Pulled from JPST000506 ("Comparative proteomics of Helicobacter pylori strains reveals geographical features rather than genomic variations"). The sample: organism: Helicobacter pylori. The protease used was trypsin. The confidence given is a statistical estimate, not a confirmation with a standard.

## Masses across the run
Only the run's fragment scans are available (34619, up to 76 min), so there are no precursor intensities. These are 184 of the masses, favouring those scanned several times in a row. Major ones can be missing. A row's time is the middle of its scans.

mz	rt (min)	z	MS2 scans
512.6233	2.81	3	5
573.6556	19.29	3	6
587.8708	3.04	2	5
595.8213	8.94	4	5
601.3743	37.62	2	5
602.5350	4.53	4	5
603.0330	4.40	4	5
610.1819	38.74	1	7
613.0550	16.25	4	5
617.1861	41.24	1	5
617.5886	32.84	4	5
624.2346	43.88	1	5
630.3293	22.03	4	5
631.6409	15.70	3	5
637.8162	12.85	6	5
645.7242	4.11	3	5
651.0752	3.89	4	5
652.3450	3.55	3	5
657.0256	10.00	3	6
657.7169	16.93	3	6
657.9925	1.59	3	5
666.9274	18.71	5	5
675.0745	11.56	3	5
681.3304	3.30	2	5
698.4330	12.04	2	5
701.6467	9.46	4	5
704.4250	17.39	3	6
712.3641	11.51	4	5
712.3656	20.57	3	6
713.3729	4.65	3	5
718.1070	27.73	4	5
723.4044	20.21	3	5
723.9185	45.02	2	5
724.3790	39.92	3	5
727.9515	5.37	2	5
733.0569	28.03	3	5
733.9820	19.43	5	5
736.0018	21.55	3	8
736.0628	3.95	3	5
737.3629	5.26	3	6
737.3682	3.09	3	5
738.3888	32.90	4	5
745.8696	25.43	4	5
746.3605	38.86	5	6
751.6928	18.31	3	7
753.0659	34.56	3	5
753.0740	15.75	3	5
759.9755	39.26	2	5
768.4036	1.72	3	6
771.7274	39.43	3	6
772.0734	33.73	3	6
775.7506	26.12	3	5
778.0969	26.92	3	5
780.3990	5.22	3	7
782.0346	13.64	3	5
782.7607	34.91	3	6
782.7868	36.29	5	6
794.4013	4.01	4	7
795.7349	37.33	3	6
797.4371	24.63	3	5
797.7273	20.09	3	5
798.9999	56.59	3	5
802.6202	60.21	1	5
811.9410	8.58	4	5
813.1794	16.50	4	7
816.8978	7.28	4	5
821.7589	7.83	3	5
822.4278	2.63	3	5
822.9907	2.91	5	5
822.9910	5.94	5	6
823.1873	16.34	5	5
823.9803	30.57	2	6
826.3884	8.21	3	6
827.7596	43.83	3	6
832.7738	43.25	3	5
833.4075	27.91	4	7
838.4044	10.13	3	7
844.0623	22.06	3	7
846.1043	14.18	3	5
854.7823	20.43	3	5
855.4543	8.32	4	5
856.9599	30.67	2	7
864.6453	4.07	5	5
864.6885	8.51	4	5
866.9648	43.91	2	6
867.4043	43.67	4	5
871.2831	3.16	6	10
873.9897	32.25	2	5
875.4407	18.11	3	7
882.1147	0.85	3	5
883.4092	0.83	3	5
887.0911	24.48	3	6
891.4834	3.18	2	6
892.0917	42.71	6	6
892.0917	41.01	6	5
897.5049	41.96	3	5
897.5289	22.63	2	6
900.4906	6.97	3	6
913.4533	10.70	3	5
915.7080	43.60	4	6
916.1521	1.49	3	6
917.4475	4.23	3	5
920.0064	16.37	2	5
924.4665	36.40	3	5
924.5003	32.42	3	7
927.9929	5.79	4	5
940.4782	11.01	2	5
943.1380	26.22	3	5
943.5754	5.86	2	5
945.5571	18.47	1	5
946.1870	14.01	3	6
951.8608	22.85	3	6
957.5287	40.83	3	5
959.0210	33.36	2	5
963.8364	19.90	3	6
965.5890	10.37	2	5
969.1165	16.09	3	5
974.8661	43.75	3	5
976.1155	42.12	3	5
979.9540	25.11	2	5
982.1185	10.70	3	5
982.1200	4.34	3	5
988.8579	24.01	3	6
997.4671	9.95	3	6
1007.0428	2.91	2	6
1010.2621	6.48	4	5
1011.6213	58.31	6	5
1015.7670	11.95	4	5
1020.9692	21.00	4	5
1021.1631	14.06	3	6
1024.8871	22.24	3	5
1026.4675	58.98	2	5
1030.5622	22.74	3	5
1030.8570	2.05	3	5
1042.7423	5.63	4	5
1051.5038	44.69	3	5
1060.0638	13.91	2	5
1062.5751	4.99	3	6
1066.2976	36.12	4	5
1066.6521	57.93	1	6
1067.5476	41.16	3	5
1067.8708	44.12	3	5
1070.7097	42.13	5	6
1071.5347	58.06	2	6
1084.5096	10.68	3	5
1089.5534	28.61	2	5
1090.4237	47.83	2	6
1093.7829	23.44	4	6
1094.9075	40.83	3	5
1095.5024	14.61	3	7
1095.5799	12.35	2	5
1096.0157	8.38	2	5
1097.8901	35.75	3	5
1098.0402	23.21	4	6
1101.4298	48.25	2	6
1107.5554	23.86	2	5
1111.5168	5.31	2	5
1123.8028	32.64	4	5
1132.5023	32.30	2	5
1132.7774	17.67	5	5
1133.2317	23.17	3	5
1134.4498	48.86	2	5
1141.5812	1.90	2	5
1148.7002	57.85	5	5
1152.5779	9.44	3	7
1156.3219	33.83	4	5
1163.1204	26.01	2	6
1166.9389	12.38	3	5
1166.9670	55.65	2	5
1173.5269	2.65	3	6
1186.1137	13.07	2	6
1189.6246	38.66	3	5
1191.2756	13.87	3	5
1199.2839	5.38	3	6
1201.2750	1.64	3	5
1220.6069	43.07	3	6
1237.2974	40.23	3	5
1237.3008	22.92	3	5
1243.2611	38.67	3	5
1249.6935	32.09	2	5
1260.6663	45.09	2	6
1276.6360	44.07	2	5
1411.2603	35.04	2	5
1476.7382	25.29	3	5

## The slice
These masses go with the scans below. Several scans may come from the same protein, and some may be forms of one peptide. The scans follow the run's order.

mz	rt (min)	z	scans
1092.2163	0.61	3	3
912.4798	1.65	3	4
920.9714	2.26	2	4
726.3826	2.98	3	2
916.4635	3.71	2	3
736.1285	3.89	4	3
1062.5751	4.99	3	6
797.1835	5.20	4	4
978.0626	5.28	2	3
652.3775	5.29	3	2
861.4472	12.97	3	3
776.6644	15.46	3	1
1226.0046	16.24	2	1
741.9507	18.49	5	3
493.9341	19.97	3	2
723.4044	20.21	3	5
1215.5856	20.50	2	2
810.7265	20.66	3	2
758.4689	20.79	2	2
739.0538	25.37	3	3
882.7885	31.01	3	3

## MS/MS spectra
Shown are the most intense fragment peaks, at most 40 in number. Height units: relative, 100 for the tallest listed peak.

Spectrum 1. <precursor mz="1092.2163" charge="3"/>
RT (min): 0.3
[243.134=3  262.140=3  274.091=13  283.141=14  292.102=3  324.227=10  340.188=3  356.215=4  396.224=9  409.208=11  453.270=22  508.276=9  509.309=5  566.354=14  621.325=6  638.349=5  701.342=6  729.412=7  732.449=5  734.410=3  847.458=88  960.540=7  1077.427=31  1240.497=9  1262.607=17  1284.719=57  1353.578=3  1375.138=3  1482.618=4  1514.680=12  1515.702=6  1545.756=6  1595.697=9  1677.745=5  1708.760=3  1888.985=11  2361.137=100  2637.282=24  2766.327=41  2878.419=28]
Candidates, best first:
1) NAPILELYPEMDGRFEDPNLLPLEVFDK - 0.40
Fragment annotation: y2 262.140, y3 409.208, y4 508.276, y7 847.458, y8 960.540, y11 1284.719, y16 1888.985, y20 2361.137, y21^2 1262.607, y22 2637.282, y23 2766.327, b3 283.141, b4 396.224, b5 509.309, b6 638.349, b6-NH3 621.325, b7-NH3 734.410, LE internal 243.134, PIL internal 324.227, PLE internal 340.188, ILE internal 356.215, PILE internal 453.270, PILEL internal 566.354

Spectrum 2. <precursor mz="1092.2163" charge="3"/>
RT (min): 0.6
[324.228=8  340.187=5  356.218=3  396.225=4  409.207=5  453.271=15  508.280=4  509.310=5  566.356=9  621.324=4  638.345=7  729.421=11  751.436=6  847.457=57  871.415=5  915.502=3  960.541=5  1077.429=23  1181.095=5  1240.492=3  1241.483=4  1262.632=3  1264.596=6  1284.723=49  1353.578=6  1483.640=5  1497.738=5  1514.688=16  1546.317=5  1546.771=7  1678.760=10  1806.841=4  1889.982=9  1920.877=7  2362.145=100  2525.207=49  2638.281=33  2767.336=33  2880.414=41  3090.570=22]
Candidates, best first:
1) NAPILELYPEMDGRFEDPNLLPLEVFDK - 0.40
Fragment annotation: y3 409.207, y4 508.280, y7 847.457, y8 960.541, y11 1284.723, y20^2 1181.095, y21^2 1262.632, b4 396.225, b5 509.310, b6 638.345, b7 751.436, b22 2525.207, b23 2638.281, b24 2767.336, b6-NH3 621.324, PIL internal 324.228, PLE internal 340.187, ILE internal 356.218, PILE internal 453.271, PILEL internal 566.356, PILELY internal 729.421

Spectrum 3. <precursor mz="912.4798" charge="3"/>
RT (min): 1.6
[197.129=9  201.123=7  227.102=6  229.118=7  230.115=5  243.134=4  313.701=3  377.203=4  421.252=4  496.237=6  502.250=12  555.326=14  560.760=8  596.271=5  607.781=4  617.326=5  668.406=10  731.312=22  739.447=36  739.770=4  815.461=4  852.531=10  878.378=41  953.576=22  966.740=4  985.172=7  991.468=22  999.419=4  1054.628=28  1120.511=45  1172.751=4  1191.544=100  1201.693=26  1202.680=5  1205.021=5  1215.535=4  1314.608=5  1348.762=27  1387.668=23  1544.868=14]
Candidates, best first:
1) REGC[+57.0215]DLFIEAPVFFTTIALGHTIK - 0.99
Source protein: Chaperone protein DnaJ (dnaJ, A0AAE7PJU8)
Fragment annotation: y5 555.326, y6 668.406, y7 739.447, y8 852.531, y9 953.576, y10 1054.628, y11 1201.693, y12 1348.762, y14 1544.868, b6 731.312, b7 878.378, b8 991.468, b8^2 496.237, b9 1120.511, b9^2 560.760, b10 1191.544, b10^2 596.271, b12 1387.668, PV internal 197.129, DL-CO internal 201.123, DL internal 229.118, IE internal 243.134

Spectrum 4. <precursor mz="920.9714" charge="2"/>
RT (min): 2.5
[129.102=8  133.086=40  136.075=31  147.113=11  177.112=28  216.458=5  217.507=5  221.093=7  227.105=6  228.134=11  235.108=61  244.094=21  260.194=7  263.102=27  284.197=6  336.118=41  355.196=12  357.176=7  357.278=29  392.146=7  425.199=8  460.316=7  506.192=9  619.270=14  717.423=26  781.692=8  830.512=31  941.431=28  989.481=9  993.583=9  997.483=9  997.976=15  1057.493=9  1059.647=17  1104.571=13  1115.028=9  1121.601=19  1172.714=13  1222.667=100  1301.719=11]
Candidates, best first:
1) DFENLTQYLQESLLK - 0.99
Source protein: D,D-heptose 1,7-bisphosphate phosphatase (AM496_05995, A0ABD4B4T6)
Fragment annotation: y1 147.113, y2 260.194, y4 460.316, y6 717.423, y7 830.512, y9 1121.601, y10 1222.667, b2 263.102, b3 392.146, b4 506.192, b5 619.270, y1-H2O 129.102, a2 235.108, NL internal 228.134, EN internal 244.094, ENL internal 357.176, immonium Y 136.075

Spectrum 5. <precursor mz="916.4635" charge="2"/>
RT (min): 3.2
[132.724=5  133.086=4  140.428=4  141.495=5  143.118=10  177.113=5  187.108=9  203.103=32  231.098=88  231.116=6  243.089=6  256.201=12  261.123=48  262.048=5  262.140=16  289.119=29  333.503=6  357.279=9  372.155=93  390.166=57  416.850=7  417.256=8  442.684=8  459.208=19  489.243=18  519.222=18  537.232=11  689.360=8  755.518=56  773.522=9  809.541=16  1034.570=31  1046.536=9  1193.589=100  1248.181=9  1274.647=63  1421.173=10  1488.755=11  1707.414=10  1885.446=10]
Candidates, best first:
1) TEIDVLDNELSDLLDK - 0.90
Source protein: chorismate mutase (F7218_00940, A0A086RSR3)
Fragment annotation: y2 262.140, y9 1046.536, y11 1274.647, y13 1488.755, b2 231.098, b4 459.208, a2 203.103

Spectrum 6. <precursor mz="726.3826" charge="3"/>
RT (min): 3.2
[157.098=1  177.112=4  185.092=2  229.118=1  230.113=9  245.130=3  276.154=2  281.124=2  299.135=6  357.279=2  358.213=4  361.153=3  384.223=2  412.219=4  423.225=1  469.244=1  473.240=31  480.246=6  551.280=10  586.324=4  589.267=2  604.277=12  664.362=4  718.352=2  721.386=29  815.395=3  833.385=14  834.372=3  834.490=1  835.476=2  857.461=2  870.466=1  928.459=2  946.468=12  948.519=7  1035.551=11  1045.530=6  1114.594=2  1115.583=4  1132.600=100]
Candidates, best first:
1) TQMPFLDLVPSNLGLAGFEK - 0.99
Source protein: ParA family protein (F7218_06270, A0A1Q2PBS4)
Fragment annotation: y2 276.154, y3 423.225, y4 480.246, y5 551.280, y6 664.362, y7 721.386, y9 948.519, y10 1035.551, y11 1132.600, b2 230.113, b3 361.153, b6 718.352, b7 833.385, b8 946.468, b9 1045.530, y11-H2O 1114.594, y11-NH3 1115.583, b8-H2O 928.459, PS-CO internal 157.098, PS internal 185.092, LD internal 229.118, PF internal 245.130, PSN-H2O internal 281.124, PSN internal 299.135, PFL internal 358.213, PSNL internal 412.219, PFLD internal 473.240, PFLDL internal 586.324

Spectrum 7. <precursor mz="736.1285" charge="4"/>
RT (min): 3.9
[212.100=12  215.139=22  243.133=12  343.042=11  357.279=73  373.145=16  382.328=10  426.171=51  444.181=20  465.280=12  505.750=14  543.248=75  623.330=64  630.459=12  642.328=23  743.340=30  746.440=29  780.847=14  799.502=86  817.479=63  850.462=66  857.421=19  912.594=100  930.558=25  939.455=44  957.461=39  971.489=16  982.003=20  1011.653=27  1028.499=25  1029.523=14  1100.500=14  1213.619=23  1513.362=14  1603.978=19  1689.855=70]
Candidates, best first:
1) [+57.0215]-HPFIAINMSAIPEHLLESELFGYQK - 0.25
2) H[+57.0215]PFIAINMSAIPEHLLESELFGYQK - 0.10
These differ only in where the modification sits.
Source protein: Transcriptional regulatory protein FlgR (flgR, O25408), if the peptide is right
Fragment annotation, taking the likeliest candidate: y5 642.328, y8 971.489, y10 1213.619, y14 1689.855, b5 623.330, b7 850.462, b18^2 1029.523

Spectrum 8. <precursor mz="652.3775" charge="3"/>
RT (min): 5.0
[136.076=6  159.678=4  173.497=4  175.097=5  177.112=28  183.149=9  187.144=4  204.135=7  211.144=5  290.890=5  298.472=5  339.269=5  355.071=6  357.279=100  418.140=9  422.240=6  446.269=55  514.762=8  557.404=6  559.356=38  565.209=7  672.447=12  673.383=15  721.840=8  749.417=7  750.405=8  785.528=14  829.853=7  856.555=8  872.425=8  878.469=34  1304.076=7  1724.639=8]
Candidates, best first:
1) AKLEDLSDNIAILIGTLR - 0.90
Source protein: Apolipoprotein N-acyltransferase (lnt, O24982)
Fragment annotation: y4 446.269, y5 559.356, y6 672.447, y7 785.528, y8 856.555, b8 872.425

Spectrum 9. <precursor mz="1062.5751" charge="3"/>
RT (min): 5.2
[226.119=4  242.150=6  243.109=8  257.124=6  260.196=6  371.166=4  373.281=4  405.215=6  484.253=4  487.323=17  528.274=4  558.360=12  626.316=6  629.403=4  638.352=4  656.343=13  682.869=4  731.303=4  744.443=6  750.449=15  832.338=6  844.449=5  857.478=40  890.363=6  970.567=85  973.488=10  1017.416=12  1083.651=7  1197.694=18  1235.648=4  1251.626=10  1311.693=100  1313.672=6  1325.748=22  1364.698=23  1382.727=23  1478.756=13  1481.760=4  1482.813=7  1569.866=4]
Candidates, best first:
1) NIPQALIDQLEEGGILVAPIQENNEQVIK - 0.90
Source protein: Protein-L-isoaspartate O-methyltransferase (pcm, P56133)
Fragment annotation: y2 260.196, y4 487.323, y7 844.449, y8 973.488, y11 1311.693, y11^2 656.343, y12 1382.727, b7 750.449, b11 1235.648, b12 1364.698, b14 1478.756, y12-H2O^2 682.869, PQ internal 226.119, QL internal 242.150, PQALID internal 638.352

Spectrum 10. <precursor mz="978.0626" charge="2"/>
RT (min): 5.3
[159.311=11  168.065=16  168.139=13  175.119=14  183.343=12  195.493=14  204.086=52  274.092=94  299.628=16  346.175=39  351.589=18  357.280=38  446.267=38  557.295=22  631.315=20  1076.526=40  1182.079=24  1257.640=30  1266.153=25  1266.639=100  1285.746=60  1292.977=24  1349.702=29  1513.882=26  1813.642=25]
Candidates, best first:
1) AKLEDLSDNIAILIGTLR - 0.90
Source protein: Apolipoprotein N-acyltransferase (lnt, O24982)
Fragment annotation: y1 175.119, y4 446.267, y12 1285.746, y14 1513.882, b5 557.295, b12-NH3 1266.639

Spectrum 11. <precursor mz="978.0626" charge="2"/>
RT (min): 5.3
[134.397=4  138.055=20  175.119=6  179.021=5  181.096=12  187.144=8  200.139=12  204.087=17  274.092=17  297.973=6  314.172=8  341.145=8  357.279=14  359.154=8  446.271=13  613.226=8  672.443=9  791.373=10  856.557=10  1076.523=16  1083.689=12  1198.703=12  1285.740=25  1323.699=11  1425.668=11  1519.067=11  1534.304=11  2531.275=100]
The same precursor as scan 10 and at about the same time. The peaks in common include that scan's y1, y4 and y12.
Candidates, best first:
1) AKLEDLSDNIAILIGTLR - 0.90
Source protein: Apolipoprotein N-acyltransferase (lnt, O24982)
Fragment annotation: y1 175.119, y4 446.271, y6 672.443, y8 856.557, y10 1083.689, y11 1198.703, y12 1285.740, b2 200.139

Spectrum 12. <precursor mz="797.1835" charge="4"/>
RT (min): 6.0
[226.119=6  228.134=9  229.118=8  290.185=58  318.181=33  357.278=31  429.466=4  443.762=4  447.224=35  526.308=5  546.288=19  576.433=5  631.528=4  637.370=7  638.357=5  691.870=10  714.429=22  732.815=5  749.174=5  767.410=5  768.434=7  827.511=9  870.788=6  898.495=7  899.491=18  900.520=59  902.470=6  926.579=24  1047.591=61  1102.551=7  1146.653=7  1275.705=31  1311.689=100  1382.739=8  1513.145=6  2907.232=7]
Candidates, best first:
1) NIPQALIDQLEEGGILVAPIQENNEQVIK - 0.60
Source protein: Protein-L-isoaspartate O-methyltransferase (pcm, P56133), if the peptide is right
Fragment annotation: y11 1311.689, y12 1382.739, y12^2 691.870, b2 228.134, b6 637.370, PQALID internal 638.357

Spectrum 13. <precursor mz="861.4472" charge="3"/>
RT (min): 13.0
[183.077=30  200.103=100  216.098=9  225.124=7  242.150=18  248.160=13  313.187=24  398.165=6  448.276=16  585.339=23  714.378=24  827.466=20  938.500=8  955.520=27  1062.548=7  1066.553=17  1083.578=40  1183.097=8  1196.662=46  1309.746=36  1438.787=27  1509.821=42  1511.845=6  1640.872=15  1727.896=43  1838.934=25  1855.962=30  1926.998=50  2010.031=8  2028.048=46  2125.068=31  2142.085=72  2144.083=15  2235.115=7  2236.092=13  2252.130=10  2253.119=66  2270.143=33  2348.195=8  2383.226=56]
Candidates, best first:
1) AQLQNTAQSMAELLQQIEHSITK - 0.99
Source protein: Outer membrane protein (EC574_04840, A0A438ZIQ3)
Fragment annotation: y2 248.160, y4 448.276, y5 585.339, y6 714.378, y7 827.466, y8 955.520, y9 1083.578, y10 1196.662, y11 1309.746, y12 1438.787, y13 1509.821, y14 1640.872, y15 1727.896, y16 1855.962, y17 1926.998, y18 2028.048, y19 2142.085, y20 2270.143, y21 2383.226, b2 200.103, b3 313.187, y8-NH3 938.500, y9-NH3 1066.553, y16-NH3 1838.934, y18-H2O 2010.031, y19-NH3 2125.068, y19-H2O^2 1062.548, y20-H2O 2252.130, y20-NH3 2253.119, b2-NH3 183.077, NT internal 216.098, QL internal 242.150

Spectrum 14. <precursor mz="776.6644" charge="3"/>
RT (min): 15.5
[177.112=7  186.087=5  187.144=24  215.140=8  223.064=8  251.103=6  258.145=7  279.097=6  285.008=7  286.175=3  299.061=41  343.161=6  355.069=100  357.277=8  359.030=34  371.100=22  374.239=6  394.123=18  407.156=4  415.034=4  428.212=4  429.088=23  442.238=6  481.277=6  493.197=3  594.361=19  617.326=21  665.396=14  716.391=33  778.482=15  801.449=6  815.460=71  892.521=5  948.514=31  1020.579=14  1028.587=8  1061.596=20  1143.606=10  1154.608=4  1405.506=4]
Candidates, best first: not identified
Seems to contain ions of: APLAQIAINAGYDGGVVVNEVQK [z=3] - y3 374.239, b5 481.277, b6 594.361, y5 617.326, b7 665.396, y6 716.391, b8 778.482, y7 815.460, b9 892.521, b11 1020.579, y11 1143.606

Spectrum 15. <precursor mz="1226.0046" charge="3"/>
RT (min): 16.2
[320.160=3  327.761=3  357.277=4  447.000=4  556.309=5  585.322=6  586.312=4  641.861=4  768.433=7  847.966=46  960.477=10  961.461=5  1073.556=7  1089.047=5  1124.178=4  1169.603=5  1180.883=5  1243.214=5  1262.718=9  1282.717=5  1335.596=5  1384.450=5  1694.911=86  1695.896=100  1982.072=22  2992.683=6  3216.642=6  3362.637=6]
Candidates, best first:
1) SIQNLKPSMVALITGLSEVPPAGSVLIGVENDSIAR - 0.60
Source protein: Translation initiation factor IF-2 (infB, P55972), if the peptide is right
Fragment annotation: y9 960.477, y10 1073.556, y17 1694.911, y17^2 847.966, b5 556.309, b11^2 585.322, b12 1282.717, b12^2 641.861, b19 1982.072, y11-NH3 1169.603, b15-H2O^2 768.433

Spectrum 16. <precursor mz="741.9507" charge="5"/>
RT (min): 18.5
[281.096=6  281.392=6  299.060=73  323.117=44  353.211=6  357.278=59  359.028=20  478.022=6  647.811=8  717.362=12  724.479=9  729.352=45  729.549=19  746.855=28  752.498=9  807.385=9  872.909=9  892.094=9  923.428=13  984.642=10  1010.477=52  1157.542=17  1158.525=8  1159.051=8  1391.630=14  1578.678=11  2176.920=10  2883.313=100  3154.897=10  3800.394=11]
Candidates, best first:
1) M[+15.9949]ADFLTKPIEEVYHFFNDPTHFSYLNEQEK - 0.60
Source protein: UvrABC system protein A (uvrA, P56474), if the peptide is right
Fragment annotation: y8 1010.477, y9 1157.542, y10^2 647.811, y12^2 746.855, y18^2 1158.525, y23 2883.313

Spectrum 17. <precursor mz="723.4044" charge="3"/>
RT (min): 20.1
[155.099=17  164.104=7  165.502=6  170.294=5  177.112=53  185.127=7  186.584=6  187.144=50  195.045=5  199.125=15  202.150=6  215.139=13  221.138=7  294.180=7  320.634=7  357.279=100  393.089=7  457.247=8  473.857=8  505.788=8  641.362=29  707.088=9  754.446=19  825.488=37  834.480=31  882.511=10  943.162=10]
Candidates, best first:
1) TISNLSSGIQASALALALYFK - 0.90
Source protein: Coenzyme A biosynthesis bifunctional protein CoaBC (coaBC, A0ABD7CDD0)
Fragment annotation: y2 294.180, y3 457.247, y5 641.362, y6 754.446, y7 825.488, b2 215.139, a2 187.144

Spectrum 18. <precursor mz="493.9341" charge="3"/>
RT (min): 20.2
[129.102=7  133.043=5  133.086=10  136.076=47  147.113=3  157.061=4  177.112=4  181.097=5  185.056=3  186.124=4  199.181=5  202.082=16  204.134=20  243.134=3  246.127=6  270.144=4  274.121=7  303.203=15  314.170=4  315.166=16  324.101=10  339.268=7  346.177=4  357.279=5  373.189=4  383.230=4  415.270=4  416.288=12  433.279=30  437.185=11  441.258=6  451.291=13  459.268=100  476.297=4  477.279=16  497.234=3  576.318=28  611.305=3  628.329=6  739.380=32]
Candidates, best first:
1) SNLLEALYC[+57.0215]LVGK - 0.99
Source protein: ATPase AAA (AA973_01780, A0A1A9H824)
Fragment annotation: y1 147.113, y2 204.134, y3 303.203, y4 416.288, y5 576.318, y6 739.380, b2 202.082, b3 315.166, b6 628.329, y1-H2O 129.102, y2-H2O 186.124, b2-NH3 185.056, b6-NH3 611.305, LE internal 243.134, C[+57.0215]L-CO internal 246.127, C[+57.0215]L internal 274.121, LEA internal 314.170, YC[+57.0215] internal 324.101, C[+57.0215]LV internal 373.189, LYC[+57.0215] internal 437.185, immonium C(cam) 133.043, immonium Y 136.076

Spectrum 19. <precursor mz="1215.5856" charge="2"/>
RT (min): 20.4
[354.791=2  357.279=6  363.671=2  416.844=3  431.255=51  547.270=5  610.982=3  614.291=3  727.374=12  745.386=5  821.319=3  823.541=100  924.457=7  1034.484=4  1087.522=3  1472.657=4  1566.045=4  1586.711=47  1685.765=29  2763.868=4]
Candidates, best first:
1) EFLQNLVNEQYQMFVDDVAK - 0.90
Source protein: Endopeptidase IV (BB406_07345, A0AAE5U800)
Fragment annotation: y5 547.270, y8 924.457, y12 1472.657, y13 1586.711, y14 1685.765, b6 745.386, b9 1087.522, y9-H2O 1034.484, b5-H2O 614.291, b6-H2O 727.374

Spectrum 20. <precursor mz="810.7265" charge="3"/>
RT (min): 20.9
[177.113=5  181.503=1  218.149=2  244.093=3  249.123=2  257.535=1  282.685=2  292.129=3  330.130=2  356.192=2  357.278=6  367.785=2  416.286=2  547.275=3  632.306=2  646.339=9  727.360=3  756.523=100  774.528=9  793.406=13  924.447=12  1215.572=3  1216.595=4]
Candidates, best first:
1) EFLQNLVNEQYQMFVDDVAK - 0.90
Source protein: Endopeptidase IV (BB406_07345, A0AAE5U800)
Fragment annotation: y2 218.149, y5 547.275, y6 646.339, y7 793.406, y8 924.447, y10 1215.572, b5 632.306, a2 249.123, VDD internal 330.130, LQN internal 356.192

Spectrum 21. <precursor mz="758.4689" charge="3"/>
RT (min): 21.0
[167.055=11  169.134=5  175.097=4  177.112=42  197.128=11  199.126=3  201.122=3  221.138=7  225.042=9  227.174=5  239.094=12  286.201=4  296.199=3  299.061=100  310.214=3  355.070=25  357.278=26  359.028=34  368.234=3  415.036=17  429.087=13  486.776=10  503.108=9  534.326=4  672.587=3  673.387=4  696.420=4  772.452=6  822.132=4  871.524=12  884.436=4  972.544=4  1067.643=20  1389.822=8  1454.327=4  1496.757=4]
Candidates, best first: no confident match

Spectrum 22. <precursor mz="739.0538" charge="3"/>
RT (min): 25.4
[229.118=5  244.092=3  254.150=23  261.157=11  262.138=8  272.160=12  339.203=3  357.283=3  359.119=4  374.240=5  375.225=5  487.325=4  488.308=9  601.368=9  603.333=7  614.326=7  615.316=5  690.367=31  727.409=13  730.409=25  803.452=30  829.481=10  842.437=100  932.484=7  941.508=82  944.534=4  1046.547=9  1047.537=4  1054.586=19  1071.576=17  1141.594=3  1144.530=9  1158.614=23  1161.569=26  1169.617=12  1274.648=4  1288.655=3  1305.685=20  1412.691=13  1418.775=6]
Compared with scan 5, the neutral mass is about 383.23 Da heavier. Shared peaks include that scan's y2, y9 and y11. Shifted by that mass: that scan's b2 to 614.326 (b5 here), b4 to 842.437 (b7 here).
Candidates, best first:
1) NLRTEIDVLDNELSDLLDK - 0.99
Source protein: chorismate mutase (F7218_00940, A0A086RSR3)
Fragment annotation: y2 262.138, y3 375.225, y4 488.308, y5 603.333, y6 690.367, y7 803.452, y8 932.484, y9 1046.547, y10 1161.569, y11 1274.648, b5 614.326, b6 727.409, b7 842.437, b8 941.508, b9 1054.586, b10 1169.617, b12 1412.691, y10-NH3 1144.530, ID internal 229.118, NE internal 244.092, DNE internal 359.119

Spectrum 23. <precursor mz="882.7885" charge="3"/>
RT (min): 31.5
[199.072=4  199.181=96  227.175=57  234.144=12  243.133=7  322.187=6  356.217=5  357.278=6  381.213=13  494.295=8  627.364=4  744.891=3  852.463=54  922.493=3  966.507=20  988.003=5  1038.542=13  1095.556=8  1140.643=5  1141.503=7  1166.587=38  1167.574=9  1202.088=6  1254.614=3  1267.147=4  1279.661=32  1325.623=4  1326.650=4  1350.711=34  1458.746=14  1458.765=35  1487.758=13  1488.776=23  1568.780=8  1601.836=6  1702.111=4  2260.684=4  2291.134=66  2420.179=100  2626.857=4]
Candidates, best first:
1) LLESETMELLHAIAENPNFLFSK - 0.99
Source protein: CAG pathogenicity island protein 13 (cagS, P97227)
Fragment annotation: y2 234.144, y3 381.213, y4 494.295, y7 852.463, y8 966.507, y9 1095.556, y10 1166.587, y11 1279.661, y12 1350.711, y13 1487.758, y20 2291.134, y21 2420.179, y22^2 1267.147, b2 227.175, b3 356.217, y21-NH3^2 1202.088, a2 199.181, LE internal 243.133, LHA internal 322.187

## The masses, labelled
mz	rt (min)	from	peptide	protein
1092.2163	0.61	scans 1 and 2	NAPILELYPEMDGRFEDPNLLPLEVFDK (only a guess)	-
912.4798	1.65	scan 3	REGC[+57.0215]DLFIEAPVFFTTIALGHTIK	dnaJ
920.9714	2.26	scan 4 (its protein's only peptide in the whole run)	DFENLTQYLQESLLK	D,D-heptose 1,7-bisphosphate phosphatase (A0ABD4B4T6) (rests on one peptide)
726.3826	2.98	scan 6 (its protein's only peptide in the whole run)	TQMPFLDLVPSNLGLAGFEK	ParA family protein (A0A1Q2PBS4) (rests on one peptide)
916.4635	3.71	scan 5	TEIDVLDNELSDLLDK	chorismate mutase (A0A086RSR3)
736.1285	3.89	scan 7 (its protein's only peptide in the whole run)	[+57.0215]-HPFIAINMSAIPEHLLESELFGYQK (only a guess)	flgR, if the peptide is right (rests on one peptide)
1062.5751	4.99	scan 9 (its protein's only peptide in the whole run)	NIPQALIDQLEEGGILVAPIQENNEQVIK	pcm (rests on one peptide)
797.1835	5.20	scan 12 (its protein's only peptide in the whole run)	NIPQALIDQLEEGGILVAPIQENNEQVIK (uncertain)	pcm, if the peptide is right (rests on one peptide)
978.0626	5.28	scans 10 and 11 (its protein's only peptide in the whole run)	AKLEDLSDNIAILIGTLR	lnt (rests on one peptide)
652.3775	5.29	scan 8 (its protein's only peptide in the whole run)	AKLEDLSDNIAILIGTLR	lnt (rests on one peptide)
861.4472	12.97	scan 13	AQLQNTAQSMAELLQQIEHSITK	Outer membrane protein (A0A438ZIQ3)
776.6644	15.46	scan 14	unknown	-
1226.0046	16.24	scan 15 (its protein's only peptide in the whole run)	SIQNLKPSMVALITGLSEVPPAGSVLIGVENDSIAR (uncertain)	infB, if the peptide is right (rests on one peptide)
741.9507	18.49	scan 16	M[+15.9949]ADFLTKPIEEVYHFFNDPTHFSYLNEQEK (uncertain)	uvrA, if the peptide is right
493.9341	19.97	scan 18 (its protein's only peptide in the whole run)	SNLLEALYC[+57.0215]LVGK	ATPase AAA (A0A1A9H824) (rests on one peptide)
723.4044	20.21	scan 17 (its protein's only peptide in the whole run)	TISNLSSGIQASALALALYFK	coaBC (rests on one peptide)
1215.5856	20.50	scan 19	EFLQNLVNEQYQMFVDDVAK	Endopeptidase IV (A0AAE5U800)
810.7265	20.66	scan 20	EFLQNLVNEQYQMFVDDVAK	Endopeptidase IV (A0AAE5U800)
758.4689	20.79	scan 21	unknown	-
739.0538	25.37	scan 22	NLRTEIDVLDNELSDLLDK	chorismate mutase (A0A086RSR3)
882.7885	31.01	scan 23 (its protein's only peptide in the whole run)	LLESETMELLHAIAENPNFLFSK	cagS (rests on one peptide)

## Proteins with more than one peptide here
- Scans 5 and 22: 2 peptides of chorismate mutase (F7218_00940, A0A086RSR3). These scans cover residues 11-29 of its 96 residues.